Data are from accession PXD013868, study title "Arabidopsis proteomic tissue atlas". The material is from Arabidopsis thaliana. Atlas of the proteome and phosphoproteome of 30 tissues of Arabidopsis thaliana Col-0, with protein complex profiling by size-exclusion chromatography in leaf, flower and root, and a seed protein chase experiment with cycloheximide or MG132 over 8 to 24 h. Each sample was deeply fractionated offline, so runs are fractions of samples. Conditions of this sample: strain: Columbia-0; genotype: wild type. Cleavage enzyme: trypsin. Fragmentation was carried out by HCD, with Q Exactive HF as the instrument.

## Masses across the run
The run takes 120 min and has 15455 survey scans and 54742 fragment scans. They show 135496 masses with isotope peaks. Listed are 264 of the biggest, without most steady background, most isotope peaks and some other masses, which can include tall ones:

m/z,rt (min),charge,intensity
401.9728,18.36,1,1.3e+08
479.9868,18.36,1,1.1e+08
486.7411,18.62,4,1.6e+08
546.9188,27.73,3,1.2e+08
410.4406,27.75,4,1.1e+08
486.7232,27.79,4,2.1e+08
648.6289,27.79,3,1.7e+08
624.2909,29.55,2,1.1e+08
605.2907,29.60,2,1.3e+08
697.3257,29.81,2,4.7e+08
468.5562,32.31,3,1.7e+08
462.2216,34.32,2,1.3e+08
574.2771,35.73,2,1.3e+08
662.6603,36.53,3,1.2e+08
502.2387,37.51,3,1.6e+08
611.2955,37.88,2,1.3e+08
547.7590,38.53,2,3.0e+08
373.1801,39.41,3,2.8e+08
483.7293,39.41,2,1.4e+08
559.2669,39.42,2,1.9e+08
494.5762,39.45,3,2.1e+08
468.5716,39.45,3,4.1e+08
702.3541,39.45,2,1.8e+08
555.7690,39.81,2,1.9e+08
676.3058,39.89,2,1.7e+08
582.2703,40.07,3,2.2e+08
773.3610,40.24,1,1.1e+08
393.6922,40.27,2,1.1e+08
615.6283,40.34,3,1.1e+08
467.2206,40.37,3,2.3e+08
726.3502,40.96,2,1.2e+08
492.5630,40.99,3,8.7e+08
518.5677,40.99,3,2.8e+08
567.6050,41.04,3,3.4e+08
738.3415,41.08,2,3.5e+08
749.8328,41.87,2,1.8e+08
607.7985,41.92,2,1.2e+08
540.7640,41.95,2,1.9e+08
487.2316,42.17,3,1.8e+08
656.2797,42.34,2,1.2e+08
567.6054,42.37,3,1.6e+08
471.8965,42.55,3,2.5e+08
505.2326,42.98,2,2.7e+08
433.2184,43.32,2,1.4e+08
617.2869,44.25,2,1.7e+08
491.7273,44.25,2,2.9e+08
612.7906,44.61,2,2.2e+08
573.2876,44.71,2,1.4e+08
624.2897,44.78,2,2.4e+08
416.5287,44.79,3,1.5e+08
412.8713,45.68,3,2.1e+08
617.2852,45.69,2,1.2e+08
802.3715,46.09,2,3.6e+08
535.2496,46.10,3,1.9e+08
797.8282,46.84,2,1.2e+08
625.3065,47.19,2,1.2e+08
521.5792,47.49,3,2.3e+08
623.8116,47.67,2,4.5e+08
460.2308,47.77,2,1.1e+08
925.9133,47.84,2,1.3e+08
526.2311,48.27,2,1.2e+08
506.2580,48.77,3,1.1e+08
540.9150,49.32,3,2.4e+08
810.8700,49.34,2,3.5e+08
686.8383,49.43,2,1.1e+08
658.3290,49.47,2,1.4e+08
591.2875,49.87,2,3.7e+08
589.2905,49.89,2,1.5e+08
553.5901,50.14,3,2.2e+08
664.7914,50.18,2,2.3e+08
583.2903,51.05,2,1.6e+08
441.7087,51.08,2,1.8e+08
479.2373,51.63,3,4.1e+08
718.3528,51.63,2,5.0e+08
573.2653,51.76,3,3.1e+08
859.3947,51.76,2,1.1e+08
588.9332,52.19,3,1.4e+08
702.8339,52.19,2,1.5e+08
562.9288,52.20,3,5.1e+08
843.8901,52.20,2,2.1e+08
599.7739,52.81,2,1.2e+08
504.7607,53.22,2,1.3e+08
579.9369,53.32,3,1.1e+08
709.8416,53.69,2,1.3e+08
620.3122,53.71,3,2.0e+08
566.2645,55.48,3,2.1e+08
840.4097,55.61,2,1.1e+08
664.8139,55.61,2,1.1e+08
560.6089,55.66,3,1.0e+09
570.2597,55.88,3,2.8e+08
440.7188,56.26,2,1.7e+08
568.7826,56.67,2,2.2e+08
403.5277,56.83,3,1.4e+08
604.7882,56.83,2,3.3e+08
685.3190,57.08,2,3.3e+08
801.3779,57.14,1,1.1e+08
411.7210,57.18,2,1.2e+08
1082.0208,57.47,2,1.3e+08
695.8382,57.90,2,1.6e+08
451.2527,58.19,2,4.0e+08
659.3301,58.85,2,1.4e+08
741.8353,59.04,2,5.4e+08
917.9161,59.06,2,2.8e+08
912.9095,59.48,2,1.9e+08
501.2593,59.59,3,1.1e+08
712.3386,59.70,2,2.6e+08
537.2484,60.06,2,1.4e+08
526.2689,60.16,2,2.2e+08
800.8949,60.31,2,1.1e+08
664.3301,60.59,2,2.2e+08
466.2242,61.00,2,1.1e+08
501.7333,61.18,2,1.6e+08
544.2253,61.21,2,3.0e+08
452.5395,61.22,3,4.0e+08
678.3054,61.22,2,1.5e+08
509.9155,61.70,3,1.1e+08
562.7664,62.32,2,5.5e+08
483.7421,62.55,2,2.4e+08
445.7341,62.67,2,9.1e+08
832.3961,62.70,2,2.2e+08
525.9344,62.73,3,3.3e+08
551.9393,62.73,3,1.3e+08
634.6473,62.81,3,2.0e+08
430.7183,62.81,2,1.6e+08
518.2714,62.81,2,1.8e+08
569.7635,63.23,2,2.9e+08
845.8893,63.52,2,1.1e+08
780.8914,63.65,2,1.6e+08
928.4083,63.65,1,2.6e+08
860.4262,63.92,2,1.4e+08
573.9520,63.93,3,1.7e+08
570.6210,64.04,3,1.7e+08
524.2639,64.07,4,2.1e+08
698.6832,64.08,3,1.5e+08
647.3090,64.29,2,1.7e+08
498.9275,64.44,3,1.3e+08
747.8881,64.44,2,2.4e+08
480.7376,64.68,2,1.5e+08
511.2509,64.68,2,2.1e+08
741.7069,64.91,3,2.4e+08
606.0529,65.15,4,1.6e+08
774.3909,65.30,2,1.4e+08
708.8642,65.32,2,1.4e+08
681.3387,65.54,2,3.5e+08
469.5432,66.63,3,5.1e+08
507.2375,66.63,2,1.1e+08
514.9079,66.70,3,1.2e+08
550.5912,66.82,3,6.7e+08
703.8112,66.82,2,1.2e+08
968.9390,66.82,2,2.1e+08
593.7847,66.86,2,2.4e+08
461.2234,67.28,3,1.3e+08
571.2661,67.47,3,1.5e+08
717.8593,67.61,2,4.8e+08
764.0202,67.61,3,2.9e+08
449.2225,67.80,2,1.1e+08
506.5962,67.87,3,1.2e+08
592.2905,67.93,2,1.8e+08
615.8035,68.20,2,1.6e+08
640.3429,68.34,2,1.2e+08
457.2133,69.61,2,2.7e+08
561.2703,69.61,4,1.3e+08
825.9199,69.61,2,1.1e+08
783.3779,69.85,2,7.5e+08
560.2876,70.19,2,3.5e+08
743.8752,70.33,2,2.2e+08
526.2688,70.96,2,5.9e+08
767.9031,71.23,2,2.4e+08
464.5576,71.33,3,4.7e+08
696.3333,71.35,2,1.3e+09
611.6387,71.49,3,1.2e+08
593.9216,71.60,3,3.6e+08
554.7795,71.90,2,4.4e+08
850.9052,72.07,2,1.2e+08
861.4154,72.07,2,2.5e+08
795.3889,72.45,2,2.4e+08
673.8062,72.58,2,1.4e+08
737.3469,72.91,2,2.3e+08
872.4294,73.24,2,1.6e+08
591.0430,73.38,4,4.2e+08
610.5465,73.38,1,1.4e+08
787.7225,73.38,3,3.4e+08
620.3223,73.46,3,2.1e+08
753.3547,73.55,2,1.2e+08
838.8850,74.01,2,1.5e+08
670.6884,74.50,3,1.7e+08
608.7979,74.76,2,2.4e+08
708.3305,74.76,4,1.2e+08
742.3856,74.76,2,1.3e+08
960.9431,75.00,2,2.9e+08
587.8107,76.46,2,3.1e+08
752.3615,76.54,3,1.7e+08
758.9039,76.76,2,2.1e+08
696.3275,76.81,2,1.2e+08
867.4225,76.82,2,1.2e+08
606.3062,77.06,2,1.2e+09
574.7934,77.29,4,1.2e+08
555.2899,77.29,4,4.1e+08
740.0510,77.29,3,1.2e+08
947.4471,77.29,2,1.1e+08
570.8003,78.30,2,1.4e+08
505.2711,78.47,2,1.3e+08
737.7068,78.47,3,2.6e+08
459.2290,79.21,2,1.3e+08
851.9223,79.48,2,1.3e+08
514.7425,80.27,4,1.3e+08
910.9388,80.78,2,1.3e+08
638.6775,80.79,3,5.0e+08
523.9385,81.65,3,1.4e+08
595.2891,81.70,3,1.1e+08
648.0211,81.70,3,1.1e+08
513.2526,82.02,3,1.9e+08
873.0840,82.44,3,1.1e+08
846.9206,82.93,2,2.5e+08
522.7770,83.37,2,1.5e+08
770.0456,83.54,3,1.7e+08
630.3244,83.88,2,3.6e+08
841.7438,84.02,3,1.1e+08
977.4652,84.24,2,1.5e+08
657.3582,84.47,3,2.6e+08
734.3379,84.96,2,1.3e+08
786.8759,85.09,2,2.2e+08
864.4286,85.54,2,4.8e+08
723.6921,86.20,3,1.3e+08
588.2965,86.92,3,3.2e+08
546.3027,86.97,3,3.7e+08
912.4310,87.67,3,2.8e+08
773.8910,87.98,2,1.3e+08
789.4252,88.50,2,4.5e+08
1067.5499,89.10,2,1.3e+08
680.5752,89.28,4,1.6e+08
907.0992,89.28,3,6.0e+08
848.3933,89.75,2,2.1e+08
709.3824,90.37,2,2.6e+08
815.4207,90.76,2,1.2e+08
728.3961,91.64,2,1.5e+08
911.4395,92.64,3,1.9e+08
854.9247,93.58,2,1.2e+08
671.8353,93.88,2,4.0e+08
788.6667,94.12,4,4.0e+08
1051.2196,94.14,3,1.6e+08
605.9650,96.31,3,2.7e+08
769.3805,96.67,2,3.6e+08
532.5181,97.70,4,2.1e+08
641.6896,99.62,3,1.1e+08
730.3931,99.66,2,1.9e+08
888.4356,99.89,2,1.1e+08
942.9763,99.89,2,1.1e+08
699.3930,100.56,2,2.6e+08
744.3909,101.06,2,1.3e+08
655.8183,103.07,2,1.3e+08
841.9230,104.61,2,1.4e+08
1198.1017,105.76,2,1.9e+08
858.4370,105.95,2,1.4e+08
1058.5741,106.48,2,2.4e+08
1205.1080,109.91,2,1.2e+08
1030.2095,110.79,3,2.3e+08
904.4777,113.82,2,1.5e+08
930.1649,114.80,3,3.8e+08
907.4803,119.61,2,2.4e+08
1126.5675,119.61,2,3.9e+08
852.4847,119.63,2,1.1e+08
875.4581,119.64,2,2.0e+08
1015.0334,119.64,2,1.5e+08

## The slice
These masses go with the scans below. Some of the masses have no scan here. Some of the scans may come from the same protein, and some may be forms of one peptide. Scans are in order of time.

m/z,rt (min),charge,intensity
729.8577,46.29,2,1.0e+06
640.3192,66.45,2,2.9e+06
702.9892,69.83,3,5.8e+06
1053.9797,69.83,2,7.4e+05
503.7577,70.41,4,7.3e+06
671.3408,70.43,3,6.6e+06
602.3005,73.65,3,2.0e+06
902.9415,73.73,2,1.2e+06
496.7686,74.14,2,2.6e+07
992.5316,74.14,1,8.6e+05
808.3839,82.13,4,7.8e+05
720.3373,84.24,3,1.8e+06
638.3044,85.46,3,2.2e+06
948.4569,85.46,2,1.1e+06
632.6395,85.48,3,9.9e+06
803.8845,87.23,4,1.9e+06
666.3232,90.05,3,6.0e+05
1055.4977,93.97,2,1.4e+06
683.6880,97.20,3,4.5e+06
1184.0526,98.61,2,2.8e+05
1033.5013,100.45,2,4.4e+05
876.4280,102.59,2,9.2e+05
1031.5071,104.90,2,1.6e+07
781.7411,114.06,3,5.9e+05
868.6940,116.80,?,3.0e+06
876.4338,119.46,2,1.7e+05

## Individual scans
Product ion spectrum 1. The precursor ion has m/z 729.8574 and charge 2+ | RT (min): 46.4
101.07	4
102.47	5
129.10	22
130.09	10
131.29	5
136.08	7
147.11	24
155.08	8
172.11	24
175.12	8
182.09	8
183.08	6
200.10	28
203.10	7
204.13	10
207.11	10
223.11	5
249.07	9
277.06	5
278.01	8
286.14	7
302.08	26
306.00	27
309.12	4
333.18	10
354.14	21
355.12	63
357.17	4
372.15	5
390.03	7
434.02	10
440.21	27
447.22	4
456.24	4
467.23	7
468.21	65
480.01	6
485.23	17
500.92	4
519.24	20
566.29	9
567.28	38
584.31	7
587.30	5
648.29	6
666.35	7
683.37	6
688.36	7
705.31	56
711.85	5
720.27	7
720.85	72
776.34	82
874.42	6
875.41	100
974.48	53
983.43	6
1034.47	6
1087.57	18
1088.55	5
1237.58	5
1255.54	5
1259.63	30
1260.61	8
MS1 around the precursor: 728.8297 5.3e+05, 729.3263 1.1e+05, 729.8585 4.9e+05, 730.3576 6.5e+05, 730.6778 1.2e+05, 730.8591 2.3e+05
Likeliest peptide: QAGDLVVAGEGEEGK
Certainty: firm
From: Cytochrome c-type biogenesis protein (AT9943_LOCUS1315, A0A7G2DQU8)
Annotation: a1 101.07, y1-H2O 129.10, y1-NH3 130.09, y1 147.11, a2 172.11, b2-H2O 182.09, b2-NH3 183.08, b2 200.10, y2 204.13, internal GDL 286.14, y3 333.18, b4-H2O 354.14, b4-NH3 355.12, b4 372.15, b5-H2O 467.23, b5-NH3 468.21, b5 485.23, y5 519.24, b6-H2O 566.29, b6-NH3 567.28, b6 584.31, y6 648.29, b7-NH3 666.35, b7 683.37, y7 705.31, p-H2O++ 720.85, y8 776.34, y9 875.41, y10 974.48, y11 1087.57, b13-H2O 1237.58, y13 1259.63

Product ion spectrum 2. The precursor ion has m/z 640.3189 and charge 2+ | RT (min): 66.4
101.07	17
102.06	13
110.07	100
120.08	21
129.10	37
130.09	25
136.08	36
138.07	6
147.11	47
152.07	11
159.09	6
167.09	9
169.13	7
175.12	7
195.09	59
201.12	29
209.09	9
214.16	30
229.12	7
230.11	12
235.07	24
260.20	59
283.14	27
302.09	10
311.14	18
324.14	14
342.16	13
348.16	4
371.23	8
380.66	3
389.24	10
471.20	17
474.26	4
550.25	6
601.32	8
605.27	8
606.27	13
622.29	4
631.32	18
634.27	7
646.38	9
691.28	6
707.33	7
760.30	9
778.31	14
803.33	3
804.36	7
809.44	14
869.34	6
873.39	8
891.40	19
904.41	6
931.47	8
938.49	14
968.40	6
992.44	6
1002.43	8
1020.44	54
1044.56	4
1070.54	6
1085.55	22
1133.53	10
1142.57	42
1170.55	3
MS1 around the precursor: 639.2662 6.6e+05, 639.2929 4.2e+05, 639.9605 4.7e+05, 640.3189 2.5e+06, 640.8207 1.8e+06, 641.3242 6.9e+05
Likeliest peptide: HGFEYGSLEIK
Certainty: firm
From: DNA-directed RNA polymerase IV subunit 1 (NRPD1, Q9LQ02)
Annotation: immonium E 102.06, immonium H 110.07, immonium F 120.08, y1-H2O 129.10, y1-NH3 130.09, immonium Y 136.08, y1 147.11, a2 167.09, b2 195.09, internal SL 201.12, y2 260.20, b3-H2O 324.14, b3 342.16, y3-H2O 371.23, b7-H2O++ 380.66, y3 389.24, b4 471.20, a5 606.27, p-H2O++ 631.32, b5 634.27, y6 646.38, b6 691.28, b7-H2O 760.30, b7 778.31, y7 809.44, b8-H2O 873.39, b8 891.40, y8 938.49, a9 992.44, b9-H2O 1002.43, b9 1020.44, y9 1085.55, b10 1133.53, y10 1142.57

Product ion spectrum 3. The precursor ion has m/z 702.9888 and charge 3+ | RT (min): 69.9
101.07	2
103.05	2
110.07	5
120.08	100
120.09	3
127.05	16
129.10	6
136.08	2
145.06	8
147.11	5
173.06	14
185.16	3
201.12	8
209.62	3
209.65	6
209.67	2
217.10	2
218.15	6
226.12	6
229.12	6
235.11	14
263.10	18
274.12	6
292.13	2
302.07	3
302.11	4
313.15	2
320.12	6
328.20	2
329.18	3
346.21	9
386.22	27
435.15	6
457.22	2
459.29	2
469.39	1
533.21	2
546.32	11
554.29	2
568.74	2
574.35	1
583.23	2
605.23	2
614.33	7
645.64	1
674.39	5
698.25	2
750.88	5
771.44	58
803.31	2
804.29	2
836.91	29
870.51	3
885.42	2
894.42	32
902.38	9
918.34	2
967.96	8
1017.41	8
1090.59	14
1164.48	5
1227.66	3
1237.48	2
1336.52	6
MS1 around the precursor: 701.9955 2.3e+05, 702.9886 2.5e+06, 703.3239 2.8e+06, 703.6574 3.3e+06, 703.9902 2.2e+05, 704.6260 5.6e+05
Likeliest peptide: GDFDGDC[Carbamidomethyl]LHGYVPQSIQAK
Certainty: firm
From: DNA-directed RNA polymerase IV subunit 1 (NRPD1, Q9LQ02)
Annotation: immonium Q 101.07, immonium H 110.07, immonium F 120.08, y1-H2O 129.10, immonium Y 136.08, a2 145.06, y1 147.11, b2 173.06, y2-NH3 201.12, y2 218.15, internal PQ 226.12, internal DF-CO 235.11, internal DF 263.10, a3 292.13, b3-H2O 302.11, internal PQS 313.15, b3 320.12, y3-H2O 328.20, y3-NH3 329.18, y3 346.21, y7++ 386.22, b4 435.15, y4 459.29, y5 546.32, internal PQSIQ 554.29, y11++ 614.33, y17+++ 645.64, y6 674.39, y13++ 750.88, y7 771.44, y15++ 836.91, y8 870.51, y16-H2O++ 885.42, y16++ 894.42, y17++ 967.96, y10 1090.59, y11 1227.66, b12 1336.52

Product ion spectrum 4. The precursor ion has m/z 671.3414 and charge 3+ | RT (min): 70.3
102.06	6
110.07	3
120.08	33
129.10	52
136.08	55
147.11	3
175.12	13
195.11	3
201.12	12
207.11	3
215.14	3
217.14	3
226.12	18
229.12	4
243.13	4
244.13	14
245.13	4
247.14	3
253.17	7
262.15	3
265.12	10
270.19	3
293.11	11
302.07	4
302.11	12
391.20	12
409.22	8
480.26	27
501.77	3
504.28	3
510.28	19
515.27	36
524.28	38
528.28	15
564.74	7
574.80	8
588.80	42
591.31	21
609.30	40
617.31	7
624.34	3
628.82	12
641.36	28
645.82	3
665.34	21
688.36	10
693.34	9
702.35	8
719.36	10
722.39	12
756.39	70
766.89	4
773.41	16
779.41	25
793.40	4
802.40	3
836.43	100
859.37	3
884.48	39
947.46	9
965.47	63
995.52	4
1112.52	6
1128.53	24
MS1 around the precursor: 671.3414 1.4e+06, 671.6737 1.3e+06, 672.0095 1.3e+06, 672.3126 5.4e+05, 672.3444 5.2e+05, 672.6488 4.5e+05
Likeliest peptide: LREEIDKYEGGLEAFSR
Certainty: firm
From: 1,4-alpha-glucan-branching enzyme 2-2, chloroplastic/amyloplastic (SBE2.2, Q9LZS3)
Annotation: immonium E 102.06, immonium F 120.08, immonium Y 136.08, y1 175.12, internal ID-CO 201.12, internal EI-CO 215.14, internal ID 229.12, internal EI 243.13, internal DK 244.13, y2-NH3 245.13, b2-NH3 253.17, y2 262.15, internal YE-CO 265.12, b2 270.19, internal YE 293.11, y3 409.22, y4 480.26, b8-H2O++ 515.27, b8++ 524.28, b4 528.28, b9++ 588.80, y5 609.30, b10++ 617.31, b5-NH3 624.34, y11++ 628.82, b5 641.36, b11++ 645.82, p-H2O+++ 665.34, y6 722.39, b6 756.39, b13++ 766.89, y7 779.41, b14-H2O++ 793.40, b14++ 802.40, y8 836.43, b7 884.48, y9-H2O 947.46, y9 965.47, y10 1128.53

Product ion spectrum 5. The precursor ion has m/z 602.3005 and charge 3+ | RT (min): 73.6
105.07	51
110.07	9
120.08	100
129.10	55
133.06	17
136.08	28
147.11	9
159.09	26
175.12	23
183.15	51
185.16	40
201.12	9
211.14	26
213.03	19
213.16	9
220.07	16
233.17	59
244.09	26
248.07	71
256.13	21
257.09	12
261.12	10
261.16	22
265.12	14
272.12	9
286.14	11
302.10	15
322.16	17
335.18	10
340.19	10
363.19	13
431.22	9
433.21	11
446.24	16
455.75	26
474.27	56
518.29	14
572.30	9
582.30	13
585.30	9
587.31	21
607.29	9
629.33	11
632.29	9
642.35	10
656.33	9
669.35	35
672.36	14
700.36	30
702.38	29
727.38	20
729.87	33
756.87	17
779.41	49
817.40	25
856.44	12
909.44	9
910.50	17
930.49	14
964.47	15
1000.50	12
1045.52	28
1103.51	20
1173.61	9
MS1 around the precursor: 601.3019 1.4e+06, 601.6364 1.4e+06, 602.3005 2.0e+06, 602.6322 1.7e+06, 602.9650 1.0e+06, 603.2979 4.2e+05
Likeliest peptide: SC[Carbamidomethyl]VDGLKDLDVEGIER
Certainty: good
From: a variant or close relative of Cytochrome c-type biogenesis protein (AT9943_LOCUS1315, A0A7G2DQU8)
Annotation: y1 175.12, a2 220.07, b2 248.07, internal VDG 272.12, internal DGL 286.14, y4 474.27, y5-H2O 585.30, y10++ 587.31, y12++ 672.36, y6 702.38, y13++ 729.87, y14++ 779.41, y7 817.40, y8 930.49, y9 1045.52, b10 1103.51, y10 1173.61

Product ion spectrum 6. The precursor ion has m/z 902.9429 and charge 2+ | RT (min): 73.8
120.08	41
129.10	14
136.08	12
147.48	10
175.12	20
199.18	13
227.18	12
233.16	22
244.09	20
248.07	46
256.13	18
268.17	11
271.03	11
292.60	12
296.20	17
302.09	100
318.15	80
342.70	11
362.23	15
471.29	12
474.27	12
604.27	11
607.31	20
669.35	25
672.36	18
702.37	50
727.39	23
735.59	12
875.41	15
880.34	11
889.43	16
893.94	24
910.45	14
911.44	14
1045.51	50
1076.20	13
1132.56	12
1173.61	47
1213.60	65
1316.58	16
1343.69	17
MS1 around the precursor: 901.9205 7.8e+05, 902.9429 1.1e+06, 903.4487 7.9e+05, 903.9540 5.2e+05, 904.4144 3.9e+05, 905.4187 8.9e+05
The same neutral mass as scan 5, at another charge and at about the same time. Shared peaks include that scan's b2, y1, y4, y6, y9, y10 and y12++.
Likeliest peptide: SC[Carbamidomethyl]VDGLKDLDVEGIER
Certainty: firm
From: a variant or close relative of Cytochrome c-type biogenesis protein (AT9943_LOCUS1315, A0A7G2DQU8)
Annotation: y1 175.12, b2 248.07, y4 474.27, y12++ 672.36, y6 702.37, b8 875.41, p-H2O++ 893.94, y9 1045.51, y10 1173.61

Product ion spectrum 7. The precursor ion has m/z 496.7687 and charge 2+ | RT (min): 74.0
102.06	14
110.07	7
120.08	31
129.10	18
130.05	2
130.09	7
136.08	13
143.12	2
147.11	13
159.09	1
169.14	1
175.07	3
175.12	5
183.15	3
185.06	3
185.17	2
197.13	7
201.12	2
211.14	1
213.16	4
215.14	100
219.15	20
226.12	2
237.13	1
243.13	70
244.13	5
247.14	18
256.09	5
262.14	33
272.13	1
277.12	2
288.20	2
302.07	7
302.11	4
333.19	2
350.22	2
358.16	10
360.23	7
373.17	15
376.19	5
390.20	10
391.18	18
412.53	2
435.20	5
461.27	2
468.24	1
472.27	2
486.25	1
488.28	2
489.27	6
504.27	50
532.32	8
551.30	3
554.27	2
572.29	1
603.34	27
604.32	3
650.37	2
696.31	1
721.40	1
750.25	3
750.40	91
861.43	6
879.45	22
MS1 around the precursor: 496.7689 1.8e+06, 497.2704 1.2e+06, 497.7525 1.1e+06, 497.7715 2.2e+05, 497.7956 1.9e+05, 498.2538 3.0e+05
Likeliest peptide: LEFVLEDK
Certainty: firm
From: Inosine-5'-monophosphate dehydrogenase 1 (IMPDH, P47996)
Annotation: immonium E 102.06, immonium F 120.08, y1-H2O 129.10, y1-NH3 130.09, y1 147.11, internal VL-CO 185.17, internal VL 213.16, a2 215.14, internal FV-CO 219.15, b2 243.13, y2-H2O 244.13, internal FV 247.14, y2 262.14, internal EF 277.12, internal LED 358.16, internal FVL 360.23, y3-H2O 373.17, internal EFV 376.19, b3 390.20, y3 391.18, a4 461.27, y4-H2O 486.25, b4 489.27, y4 504.27, y5 603.34, y6 750.40, y7-H2O 861.43, y7 879.45

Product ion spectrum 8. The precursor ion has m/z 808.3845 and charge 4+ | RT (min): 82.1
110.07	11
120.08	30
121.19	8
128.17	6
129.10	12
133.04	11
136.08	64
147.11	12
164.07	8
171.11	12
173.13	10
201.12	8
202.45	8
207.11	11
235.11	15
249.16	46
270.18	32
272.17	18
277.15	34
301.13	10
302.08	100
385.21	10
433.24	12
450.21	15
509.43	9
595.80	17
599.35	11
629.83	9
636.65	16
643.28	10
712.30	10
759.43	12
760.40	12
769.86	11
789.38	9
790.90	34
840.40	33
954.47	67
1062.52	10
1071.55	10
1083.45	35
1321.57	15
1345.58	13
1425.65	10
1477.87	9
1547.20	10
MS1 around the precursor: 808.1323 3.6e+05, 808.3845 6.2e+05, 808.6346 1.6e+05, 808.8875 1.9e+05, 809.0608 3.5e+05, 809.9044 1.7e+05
Likeliest peptide: IYEAHVGM[Oxidation]SSTEPMVNTYANFRDDVLPR picked at isotope +2
Certainty: tentative
From: 1,4-alpha-glucan-branching enzyme 2-2, chloroplastic/amyloplastic (SBE2.2, Q9LZS3), if the peptide is right
Annotation: immonium H 110.07, immonium F 120.08, immonium Y 136.08, internal YA-CO 207.11, internal YA 235.11, a2 249.16, y2 272.17, b2 277.15, b8-H2O++ 450.21, y5 599.35, y16+++ 636.65, y13++ 790.90, y16++ 954.47, b12 1321.57

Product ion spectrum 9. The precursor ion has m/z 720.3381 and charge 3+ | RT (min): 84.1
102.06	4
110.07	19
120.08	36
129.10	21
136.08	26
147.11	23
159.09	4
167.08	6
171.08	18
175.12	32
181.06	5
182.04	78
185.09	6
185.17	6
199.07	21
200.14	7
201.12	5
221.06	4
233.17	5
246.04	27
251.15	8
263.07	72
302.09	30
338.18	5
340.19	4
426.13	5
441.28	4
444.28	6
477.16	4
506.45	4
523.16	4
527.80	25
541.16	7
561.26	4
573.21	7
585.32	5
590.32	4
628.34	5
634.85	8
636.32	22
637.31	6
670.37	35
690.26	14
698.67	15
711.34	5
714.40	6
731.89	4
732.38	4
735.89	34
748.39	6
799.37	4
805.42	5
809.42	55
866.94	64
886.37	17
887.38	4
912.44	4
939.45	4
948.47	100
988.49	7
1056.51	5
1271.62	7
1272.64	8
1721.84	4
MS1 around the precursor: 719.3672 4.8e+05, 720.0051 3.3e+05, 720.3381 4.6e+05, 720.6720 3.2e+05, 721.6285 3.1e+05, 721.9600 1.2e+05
Likeliest peptide: DM[Oxidation]YDFMAVDRPSTPLIDR picked at isotope +1
Certainty: firm
From: 1,4-alpha-glucan-branching enzyme 2-2, chloroplastic/amyloplastic (SBE2.2, Q9LZS3)
Annotation: immonium F 120.08, immonium Y 136.08, internal PS-H2O 167.08, y1 175.12, internal PS 185.09, b2-CH4SO 199.07, b2 263.07, b3 426.13, y9++ 527.80, b4 541.16, y10++ 585.32, y11++ 634.85, y12++ 670.37, p-CH4SO+++ 698.67, y6 714.40, y13++ 735.89, y14++ 809.42, y15++ 866.94, y16-H2O++ 939.45, y16++ 948.47

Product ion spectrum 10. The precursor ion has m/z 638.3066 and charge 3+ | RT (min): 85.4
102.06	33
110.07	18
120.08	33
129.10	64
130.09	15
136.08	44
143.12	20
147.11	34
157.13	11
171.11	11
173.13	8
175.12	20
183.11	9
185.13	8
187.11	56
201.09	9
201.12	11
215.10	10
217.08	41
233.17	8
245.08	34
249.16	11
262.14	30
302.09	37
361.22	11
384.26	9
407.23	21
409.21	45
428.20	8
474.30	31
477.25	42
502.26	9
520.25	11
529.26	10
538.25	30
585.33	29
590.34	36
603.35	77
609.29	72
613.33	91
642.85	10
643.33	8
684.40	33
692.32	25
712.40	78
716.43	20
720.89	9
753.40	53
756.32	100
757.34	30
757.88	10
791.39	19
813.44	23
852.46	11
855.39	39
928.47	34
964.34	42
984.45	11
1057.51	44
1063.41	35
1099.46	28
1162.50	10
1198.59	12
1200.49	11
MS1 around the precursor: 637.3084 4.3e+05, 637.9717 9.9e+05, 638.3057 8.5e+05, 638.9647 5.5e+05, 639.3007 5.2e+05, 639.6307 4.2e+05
Likeliest peptide: KALADGGVTDEVM[Oxidation]AEFDK picked at isotope +1
Certainty: firm
From: 3-oxoacyl-[acyl-carrier-protein] synthase II, chloroplastic (KAS2, Q9C9P4)
Annotation: immonium E 102.06, immonium F 120.08, y1-H2O 129.10, y1-NH3 130.09, y1 147.11, internal AL-CO 157.13, internal VT-CO 173.13, b2-NH3 183.11, internal AL 185.13, internal AE 201.09, internal VT 201.12, internal TD 217.08, internal DE 245.08, y2 262.14, b4 384.26, b9++ 407.23, y3 409.21, y7++ 428.20, y4-H2O 520.25, b11++ 529.26, y4 538.25, y5 609.29, b7 613.33, y6-CH4SO 692.32, b8 712.40, y6 756.32, b9 813.44, y7 855.39, b10 928.47, y8 984.45, b11 1057.51, y9 1099.46

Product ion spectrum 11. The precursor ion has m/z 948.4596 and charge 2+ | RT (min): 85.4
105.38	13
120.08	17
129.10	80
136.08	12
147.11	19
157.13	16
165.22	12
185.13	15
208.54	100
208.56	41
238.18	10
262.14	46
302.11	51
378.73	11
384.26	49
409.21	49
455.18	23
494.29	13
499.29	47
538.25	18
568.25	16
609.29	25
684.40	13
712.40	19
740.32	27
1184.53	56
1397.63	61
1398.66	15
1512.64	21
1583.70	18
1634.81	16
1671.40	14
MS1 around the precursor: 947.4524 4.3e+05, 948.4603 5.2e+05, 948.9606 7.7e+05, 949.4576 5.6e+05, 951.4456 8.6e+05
Likeliest peptide: KALADGGVTDEVMAEFDK
Certainty: firm
From: 3-oxoacyl-[acyl-carrier-protein] synthase II, chloroplastic (KAS2, Q9C9P4)
Annotation: immonium F 120.08, y1-H2O 129.10, y1 147.11, internal AL-CO 157.13, internal AL 185.13, y2 262.14, b4 384.26, y3 409.21, b5 499.29, y4 538.25, y5 609.29, a8 684.40, b8 712.40, y6 740.32, y10 1184.53, y13 1397.63, y14 1512.64, y15 1583.70

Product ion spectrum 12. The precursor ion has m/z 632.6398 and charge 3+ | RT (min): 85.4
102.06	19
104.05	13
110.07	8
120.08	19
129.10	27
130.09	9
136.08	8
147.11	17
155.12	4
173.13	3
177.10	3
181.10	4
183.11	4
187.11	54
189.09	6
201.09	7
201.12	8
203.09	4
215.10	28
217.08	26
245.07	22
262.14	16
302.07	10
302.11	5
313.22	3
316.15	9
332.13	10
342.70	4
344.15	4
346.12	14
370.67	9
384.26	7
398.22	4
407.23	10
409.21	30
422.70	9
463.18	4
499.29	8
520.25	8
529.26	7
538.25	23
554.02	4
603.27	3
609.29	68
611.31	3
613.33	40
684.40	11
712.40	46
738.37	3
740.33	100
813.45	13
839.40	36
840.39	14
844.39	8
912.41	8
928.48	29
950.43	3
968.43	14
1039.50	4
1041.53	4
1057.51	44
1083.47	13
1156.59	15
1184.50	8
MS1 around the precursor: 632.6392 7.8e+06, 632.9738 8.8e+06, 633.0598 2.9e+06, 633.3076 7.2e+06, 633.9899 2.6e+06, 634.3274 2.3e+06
Same neutral mass as scan 11, at another charge and at about the same time. Recurring here: that scan's b5, b8, y1, y2, y3, y4, y5 and y6.
Likeliest peptide: KALADGGVTDEVMAEFDK
Certainty: firm
From: 3-oxoacyl-[acyl-carrier-protein] synthase II, chloroplastic (KAS2, Q9C9P4)
Annotation: immonium E 102.06, immonium M 104.05, immonium F 120.08, y1-H2O 129.10, y1-NH3 130.09, y1 147.11, internal VT-CO 173.13, b2-NH3 183.11, internal TD-CO 189.09, internal AE 201.09, internal VT 201.12, internal MA 203.09, internal TD 217.08, internal DE 245.07, y2 262.14, b3 313.22, internal VTD 316.15, internal MAE 332.13, internal DEV 344.15, internal TDE 346.12, y6++ 370.67, b4 384.26, b9-H2O++ 398.22, b9++ 407.23, y3 409.21, internal AEFD 463.18, b5 499.29, b11++ 529.26, y4 538.25, y5 609.29, b7 613.33, a8 684.40, b8 712.40, y6 740.33, b9 813.45, y7 839.40, b10 928.48, y8-H2O 950.43, y8 968.43, b11-H2O 1039.50, b11 1057.51, y9 1083.47, b12 1156.59

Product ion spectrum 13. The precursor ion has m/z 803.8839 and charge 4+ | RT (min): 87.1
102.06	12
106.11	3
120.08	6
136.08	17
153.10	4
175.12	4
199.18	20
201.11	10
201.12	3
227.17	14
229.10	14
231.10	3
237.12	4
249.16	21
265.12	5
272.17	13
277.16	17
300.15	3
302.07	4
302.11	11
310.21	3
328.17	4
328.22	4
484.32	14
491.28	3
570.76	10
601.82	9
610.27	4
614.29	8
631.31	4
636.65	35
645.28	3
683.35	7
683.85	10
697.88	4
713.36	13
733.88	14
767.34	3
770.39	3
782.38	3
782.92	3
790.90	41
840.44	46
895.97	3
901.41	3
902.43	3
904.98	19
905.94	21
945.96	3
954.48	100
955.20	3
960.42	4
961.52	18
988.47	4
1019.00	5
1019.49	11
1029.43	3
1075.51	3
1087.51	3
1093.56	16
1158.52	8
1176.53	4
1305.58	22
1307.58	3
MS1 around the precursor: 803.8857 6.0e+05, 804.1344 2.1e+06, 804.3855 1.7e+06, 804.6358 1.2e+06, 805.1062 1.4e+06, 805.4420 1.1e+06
Likeliest peptide: IYEAHVGMSSTEPMVNTYANFRDDVLPR
Certainty: firm
From: 1,4-alpha-glucan-branching enzyme 2-2, chloroplastic/amyloplastic (SBE2.2, Q9LZS3)
Annotation: immonium E 102.06, immonium F 120.08, immonium Y 136.08, y1 175.12, internal PM-CO 201.11, internal PM 229.10, internal TE 231.10, internal TY-CO 237.12, a2 249.16, internal TY 265.12, y2 272.17, b2 277.16, internal VLP 310.21, internal PMV 328.17, y4 484.32, y10++ 601.82, b5 614.29, y16+++ 636.65, y11++ 683.35, b6 713.36, y12++ 733.88, b14++ 767.34, b7 770.39, y13-NH3++ 782.38, y13++ 790.90, y14++ 840.44, b8 901.41, y15++ 905.94, y16-NH3++ 945.96, y16++ 954.48, b9 988.47, y17++ 1019.00, y17++ isotope 1019.49, b10 1075.51, b11-H2O 1158.52, b11 1176.53, b12 1305.58, b23++ 1307.58

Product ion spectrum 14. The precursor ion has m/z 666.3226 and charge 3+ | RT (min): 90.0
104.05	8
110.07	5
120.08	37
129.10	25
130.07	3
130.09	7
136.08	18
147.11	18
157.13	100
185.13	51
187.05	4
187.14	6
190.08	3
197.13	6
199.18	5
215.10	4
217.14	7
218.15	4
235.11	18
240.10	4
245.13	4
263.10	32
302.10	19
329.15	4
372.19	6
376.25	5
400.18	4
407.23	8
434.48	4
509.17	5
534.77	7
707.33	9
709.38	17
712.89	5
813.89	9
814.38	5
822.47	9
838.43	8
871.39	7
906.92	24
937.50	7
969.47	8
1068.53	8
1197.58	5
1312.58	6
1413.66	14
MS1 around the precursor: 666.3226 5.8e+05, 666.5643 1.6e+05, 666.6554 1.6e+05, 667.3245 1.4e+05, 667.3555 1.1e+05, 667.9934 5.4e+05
Likeliest peptide: ALADGGVTDEVMAEFDKTK
Certainty: firm
From: 3-oxoacyl-[acyl-carrier-protein] synthase II, chloroplastic (KAS2, Q9C9P4)
Annotation: immonium M 104.05, immonium F 120.08, y1-H2O 129.10, y1-NH3 130.09, y1 147.11, a2 157.13, b2 185.13, internal FD-CO 235.11, internal FD 263.10, internal DGGV 329.15, y3 376.25, y9++ 534.77, y12++ 707.33, y15++ 813.89, y7 838.43, y16++ 871.39, y17++ 906.92, y8 969.47, y9 1068.53, y10 1197.58, y12 1413.66

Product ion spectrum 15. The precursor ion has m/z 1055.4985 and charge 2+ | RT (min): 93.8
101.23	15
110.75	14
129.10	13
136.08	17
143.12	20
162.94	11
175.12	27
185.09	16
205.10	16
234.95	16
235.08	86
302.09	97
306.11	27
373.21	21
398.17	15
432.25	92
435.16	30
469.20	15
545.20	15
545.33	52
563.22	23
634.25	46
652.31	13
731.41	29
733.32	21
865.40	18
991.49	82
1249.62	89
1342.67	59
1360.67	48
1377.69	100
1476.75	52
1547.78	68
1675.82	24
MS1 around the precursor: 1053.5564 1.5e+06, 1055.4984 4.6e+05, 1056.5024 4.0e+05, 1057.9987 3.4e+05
Likeliest peptide: M[Oxidation]SAEGAAVQGSGW[Dioxidation]VWLGLDK
Certainty: fair
From: Superoxide dismutase [Mn] 1, mitochondrial (MSD1, O81235), if the peptide is right
Annotation: y1-H2O 129.10, b2 235.08, b3 306.11, y4 432.25, b4 435.16, b6-H2O 545.20, y5 545.33, b6 563.22, b7 634.25, y6 731.41, b8 733.32, y11 1249.62, y12 1377.69, y13 1476.75, y14 1547.78

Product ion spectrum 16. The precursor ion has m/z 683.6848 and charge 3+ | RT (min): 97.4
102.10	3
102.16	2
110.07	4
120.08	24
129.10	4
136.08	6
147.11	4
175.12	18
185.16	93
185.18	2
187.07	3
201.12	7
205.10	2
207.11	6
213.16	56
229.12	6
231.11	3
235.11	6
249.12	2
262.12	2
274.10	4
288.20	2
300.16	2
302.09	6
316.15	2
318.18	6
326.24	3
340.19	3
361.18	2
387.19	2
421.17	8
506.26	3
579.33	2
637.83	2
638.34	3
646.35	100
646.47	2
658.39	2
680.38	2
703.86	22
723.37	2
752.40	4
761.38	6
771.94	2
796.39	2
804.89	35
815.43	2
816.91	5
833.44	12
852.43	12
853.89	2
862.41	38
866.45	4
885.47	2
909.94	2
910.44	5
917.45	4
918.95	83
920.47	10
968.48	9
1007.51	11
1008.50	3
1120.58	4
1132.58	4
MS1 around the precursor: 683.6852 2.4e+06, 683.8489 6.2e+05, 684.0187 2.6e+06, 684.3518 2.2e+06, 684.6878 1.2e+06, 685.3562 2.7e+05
Likeliest peptide: IVLDSDDPLFGGFNRLDR
Certainty: good
From: 1,4-alpha-glucan-branching enzyme 2-2, chloroplastic/amyloplastic (SBE2.2, Q9LZS3)
Annotation: immonium F 120.08, y1 175.12, a2 185.16, internal LD-CO 201.12, internal FG 205.10, b2 213.16, internal LD 229.12, internal FN 262.12, internal LDS 316.15, internal LFG 318.18, b3 326.24, y11-NH3++ 637.83, y11++ 646.35, y12++ 703.86, y13++ 761.38, y14++ 804.89, y15-NH3++ 853.89, y15++ 862.41, y16-H2O++ 909.94, y16-NH3++ 910.44, y16++ 918.95

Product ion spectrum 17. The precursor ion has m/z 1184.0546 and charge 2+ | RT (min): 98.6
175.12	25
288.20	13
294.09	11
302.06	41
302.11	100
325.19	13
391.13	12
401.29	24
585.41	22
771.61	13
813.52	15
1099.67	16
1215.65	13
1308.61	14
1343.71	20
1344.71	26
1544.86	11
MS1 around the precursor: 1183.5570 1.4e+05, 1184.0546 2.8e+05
Likeliest peptide: C[Carbamidomethyl]TEC[Carbamidomethyl]GSQSIEDSQADIAILLR picked at isotope +1
Certainty: good
From: Cytochrome c-type biogenesis protein (AT9943_LOCUS1315, A0A7G2DQU8)
Annotation: y1 175.12, y2 288.20, b3 391.13, y3 401.29, y5 585.41, y7 813.52, y10 1099.67, y12 1343.71, y12 isotope 1344.71

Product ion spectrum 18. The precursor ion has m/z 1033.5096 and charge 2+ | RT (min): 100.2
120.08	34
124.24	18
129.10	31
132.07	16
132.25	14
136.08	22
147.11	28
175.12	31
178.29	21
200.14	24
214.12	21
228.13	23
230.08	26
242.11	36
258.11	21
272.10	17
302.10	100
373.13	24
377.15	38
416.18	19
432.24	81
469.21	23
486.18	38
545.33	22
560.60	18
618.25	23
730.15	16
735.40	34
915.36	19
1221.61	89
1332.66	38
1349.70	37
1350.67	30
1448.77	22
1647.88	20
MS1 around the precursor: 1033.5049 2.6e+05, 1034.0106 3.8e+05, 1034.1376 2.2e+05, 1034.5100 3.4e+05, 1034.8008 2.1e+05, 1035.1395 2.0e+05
Likeliest peptide: MSAEGAAVQGSGWVW[Trp->Kynurenin]LGLDK
Certainty: tentative
From: Superoxide dismutase [Mn] 1, mitochondrial (MSD1, O81235), if the peptide is right
Annotation: y1-H2O 129.10, y1 147.11, internal AEG 258.11, b3-H2O 272.10, y4 432.24, y5 545.33, b7 618.25, y6 735.40, y11 1221.61, y12-NH3 1332.66, y12 1349.70, y13 1448.77, y16 1647.88

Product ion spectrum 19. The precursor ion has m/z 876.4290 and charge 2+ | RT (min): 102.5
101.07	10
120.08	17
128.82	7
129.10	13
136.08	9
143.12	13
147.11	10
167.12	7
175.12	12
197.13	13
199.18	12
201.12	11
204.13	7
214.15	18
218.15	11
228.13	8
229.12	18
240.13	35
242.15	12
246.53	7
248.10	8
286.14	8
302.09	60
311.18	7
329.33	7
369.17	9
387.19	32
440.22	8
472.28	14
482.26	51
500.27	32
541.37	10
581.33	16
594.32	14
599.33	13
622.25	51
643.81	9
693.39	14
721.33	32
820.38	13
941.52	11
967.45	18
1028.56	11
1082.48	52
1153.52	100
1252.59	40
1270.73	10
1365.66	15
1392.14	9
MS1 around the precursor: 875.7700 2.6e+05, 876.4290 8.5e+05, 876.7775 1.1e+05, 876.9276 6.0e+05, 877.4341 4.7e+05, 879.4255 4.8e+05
Likeliest peptide: GTVELVADFVVC[Carbamidomethyl]EEGK
Certainty: firm
From: Ribosome assembly factor mrt4 (RDP1, Q94AK8)
Annotation: immonium F 120.08, y1-H2O 129.10, y1 147.11, internal TV 201.12, y2 204.13, internal VE 229.12, b3-H2O 240.13, internal VAD 286.14, b4-H2O 369.17, b4 387.19, a5 472.28, b5-H2O 482.26, b5 500.27, b6-H2O 581.33, b6 599.33, y5 622.25, y6 721.33, y7 820.38, y8 967.45, y9 1082.48, y10 1153.52, y11 1252.59, y12 1365.66

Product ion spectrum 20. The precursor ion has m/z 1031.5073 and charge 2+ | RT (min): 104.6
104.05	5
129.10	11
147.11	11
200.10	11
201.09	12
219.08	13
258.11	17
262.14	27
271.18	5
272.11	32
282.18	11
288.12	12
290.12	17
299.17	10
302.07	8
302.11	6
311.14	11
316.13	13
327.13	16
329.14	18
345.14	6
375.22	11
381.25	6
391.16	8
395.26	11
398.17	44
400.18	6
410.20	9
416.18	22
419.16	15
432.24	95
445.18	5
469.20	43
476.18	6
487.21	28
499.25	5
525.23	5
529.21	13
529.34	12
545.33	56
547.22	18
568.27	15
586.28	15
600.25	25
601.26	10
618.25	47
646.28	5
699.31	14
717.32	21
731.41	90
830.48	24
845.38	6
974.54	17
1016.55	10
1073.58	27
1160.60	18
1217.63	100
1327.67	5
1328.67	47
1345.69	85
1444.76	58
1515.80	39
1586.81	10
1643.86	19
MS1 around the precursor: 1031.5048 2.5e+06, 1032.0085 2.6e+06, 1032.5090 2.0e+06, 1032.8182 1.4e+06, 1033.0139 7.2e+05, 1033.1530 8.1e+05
Likeliest peptide: MSAEGAAVQGSGWVWLGLDK
Certainty: firm
From: Superoxide dismutase [Mn] 1, mitochondrial (MSD1, O81235)
Annotation: immonium M 104.05, y1-H2O 129.10, y1 147.11, internal GAA 200.10, internal AE 201.09, b2 219.08, internal AEG 258.11, y2 262.14, b3-H2O 272.11, internal SAE 288.12, b3 290.12, internal AVQ 299.17, internal AEGA 329.14, internal SAEG 345.14, y3 375.22, b4 419.16, y4 432.24, b5 476.18, b6-H2O 529.21, y5 545.33, b6 547.22, b7-H2O 600.25, b7 618.25, b8-H2O 699.31, b8 717.32, y6 731.41, y7 830.48, b9 845.38, y8 1016.55, y9 1073.58, y10 1160.60, y11 1217.63, y12-H2O 1327.67, y12-NH3 1328.67, y12 1345.69, y13 1444.76, y14 1515.80, y16 1643.86

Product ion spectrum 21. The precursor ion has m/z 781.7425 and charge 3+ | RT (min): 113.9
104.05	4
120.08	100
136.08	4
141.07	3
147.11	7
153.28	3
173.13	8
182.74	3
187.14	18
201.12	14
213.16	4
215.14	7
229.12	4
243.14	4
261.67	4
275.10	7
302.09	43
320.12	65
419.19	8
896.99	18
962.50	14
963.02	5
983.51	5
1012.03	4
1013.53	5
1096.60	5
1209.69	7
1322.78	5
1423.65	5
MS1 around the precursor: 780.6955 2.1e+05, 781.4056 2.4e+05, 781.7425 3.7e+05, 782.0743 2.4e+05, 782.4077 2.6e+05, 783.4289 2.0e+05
Likeliest peptide: DGFVMGEGAGVLLLEELEHAKK picked at isotope +1
Certainty: good
From: 3-oxoacyl-[acyl-carrier-protein] synthase II, chloroplastic (KAS2, Q9C9P4)
Annotation: immonium M 104.05, immonium F 120.08, y1 147.11, internal VL 213.16, internal LE-CO 215.14, internal LE 243.14, b3 320.12, b4 419.19, y17++ 896.99, y18++ 962.50, y8 983.51, y19++ 1012.03, y9 1096.60, y10 1209.69, y11 1322.78

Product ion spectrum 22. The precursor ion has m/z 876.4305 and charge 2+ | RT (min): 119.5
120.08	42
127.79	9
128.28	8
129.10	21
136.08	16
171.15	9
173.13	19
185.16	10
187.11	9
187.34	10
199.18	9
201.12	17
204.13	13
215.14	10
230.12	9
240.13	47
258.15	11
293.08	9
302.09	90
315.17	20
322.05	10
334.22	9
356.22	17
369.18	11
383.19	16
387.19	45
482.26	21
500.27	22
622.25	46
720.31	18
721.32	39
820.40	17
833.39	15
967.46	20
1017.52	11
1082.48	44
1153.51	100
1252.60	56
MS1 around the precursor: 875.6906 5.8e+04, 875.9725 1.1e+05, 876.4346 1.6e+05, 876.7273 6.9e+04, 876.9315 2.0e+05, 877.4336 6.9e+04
The same precursor as scan 19, but 17 min later. Recurring here: that scan's y2, y5, y6, y7, y8, y9, y10 and y11.
Likeliest peptide: GTVELVADFVVC[Carbamidomethyl]EEGK
Certainty: firm
From: Ribosome assembly factor mrt4 (RDP1, Q94AK8)
Annotation: immonium F 120.08, y1-H2O 129.10, internal TV-CO 173.13, y2-NH3 187.11, internal TV 201.12, y2 204.13, b3-H2O 240.13, b3 258.15, y3-H2O 315.17, b4-H2O 369.18, b4 387.19, b5-H2O 482.26, b5 500.27, y5 622.25, y6 721.32, y7 820.40, y8 967.46, y9 1082.48, y10 1153.51, y11 1252.60

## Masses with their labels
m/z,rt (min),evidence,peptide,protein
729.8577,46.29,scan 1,QAGDLVVAGEGEEGK,Cytochrome c-type biogenesis protein (A0A7G2DQU8)
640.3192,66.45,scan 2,HGFEYGSLEIK,NRPD1
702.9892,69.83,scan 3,GDFDGDC[Carbamidomethyl]LHGYVPQSIQAK,NRPD1
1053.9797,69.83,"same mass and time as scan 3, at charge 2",GDFDGDC[Carbamidomethyl]LHGYVPQSIQAK,NRPD1
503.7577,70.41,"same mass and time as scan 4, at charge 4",LREEIDKYEGGLEAFSR,SBE2.2
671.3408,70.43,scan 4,LREEIDKYEGGLEAFSR,SBE2.2
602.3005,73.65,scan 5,SC[Carbamidomethyl]VDGLKDLDVEGIER,a variant or close relative of Cytochrome c-type biogenesis protein (A0A7G2DQU8)
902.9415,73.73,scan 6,SC[Carbamidomethyl]VDGLKDLDVEGIER,a variant or close relative of Cytochrome c-type biogenesis protein (A0A7G2DQU8)
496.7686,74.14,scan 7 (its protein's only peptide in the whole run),LEFVLEDK,IMPDH (rests on one peptide)
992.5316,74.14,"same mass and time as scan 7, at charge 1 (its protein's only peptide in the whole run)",LEFVLEDK,IMPDH (rests on one peptide)
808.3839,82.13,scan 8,IYEAHVGM[Oxidation]SSTEPMVNTYANFRDDVLPR picked at isotope +2 (uncertain),"SBE2.2, if the peptide is right"
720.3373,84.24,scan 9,DM[Oxidation]YDFMAVDRPSTPLIDR picked at isotope +1,SBE2.2
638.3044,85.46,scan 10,KALADGGVTDEVM[Oxidation]AEFDK picked at isotope +1,KAS2
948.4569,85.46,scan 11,KALADGGVTDEVMAEFDK,KAS2
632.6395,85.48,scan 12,KALADGGVTDEVMAEFDK,KAS2
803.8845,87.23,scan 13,IYEAHVGMSSTEPMVNTYANFRDDVLPR,SBE2.2
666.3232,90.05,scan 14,ALADGGVTDEVMAEFDKTK,KAS2
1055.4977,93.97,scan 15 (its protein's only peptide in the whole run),M[Oxidation]SAEGAAVQGSGW[Dioxidation]VWLGLDK (uncertain),"MSD1, if the peptide is right (rests on one peptide)"
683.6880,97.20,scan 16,IVLDSDDPLFGGFNRLDR,SBE2.2
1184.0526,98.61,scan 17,C[Carbamidomethyl]TEC[Carbamidomethyl]GSQSIEDSQADIAILLR picked at isotope +1,Cytochrome c-type biogenesis protein (A0A7G2DQU8)
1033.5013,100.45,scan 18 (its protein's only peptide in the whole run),MSAEGAAVQGSGWVW[Trp->Kynurenin]LGLDK (only a guess),"MSD1, if the peptide is right (rests on one peptide)"
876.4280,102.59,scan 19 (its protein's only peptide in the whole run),GTVELVADFVVC[Carbamidomethyl]EEGK,RDP1 (rests on one peptide)
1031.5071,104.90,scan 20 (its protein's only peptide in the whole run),MSAEGAAVQGSGWVWLGLDK,MSD1 (rests on one peptide)
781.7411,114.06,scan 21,DGFVMGEGAGVLLLEELEHAKK picked at isotope +1,KAS2
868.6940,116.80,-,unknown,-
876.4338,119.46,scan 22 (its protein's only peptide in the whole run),GTVELVADFVVC[Carbamidomethyl]EEGK,RDP1 (rests on one peptide)

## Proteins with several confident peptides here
- Scans 1, 5, 6 and 17: 3 peptides of Cytochrome c-type biogenesis protein (AT9943_LOCUS1315, A0A7G2DQU8) or of its close relatives.
- Scans 2 and 3: 2 peptides of DNA-directed RNA polymerase IV subunit 1 (NRPD1, Q9LQ02). These scans cover residues 446-464 and 938-948 of its 1453 residues.
- Scans 4, 9, 13 and 16: 4 peptides of 1,4-alpha-glucan-branching enzyme 2-2, chloroplastic/amyloplastic (SBE2.2, Q9LZS3). These scans cover residues 149-165, 293-320, 591-608 and 752-769 of its 805 residues. Scan 8 may belong here too.
- Scans 10, 11, 12, 14 and 21: 3 peptides of 3-oxoacyl-[acyl-carrier-protein] synthase II, chloroplastic (KAS2, Q9C9P4). These scans cover residues 210-229 and 356-377 of its 541 residues.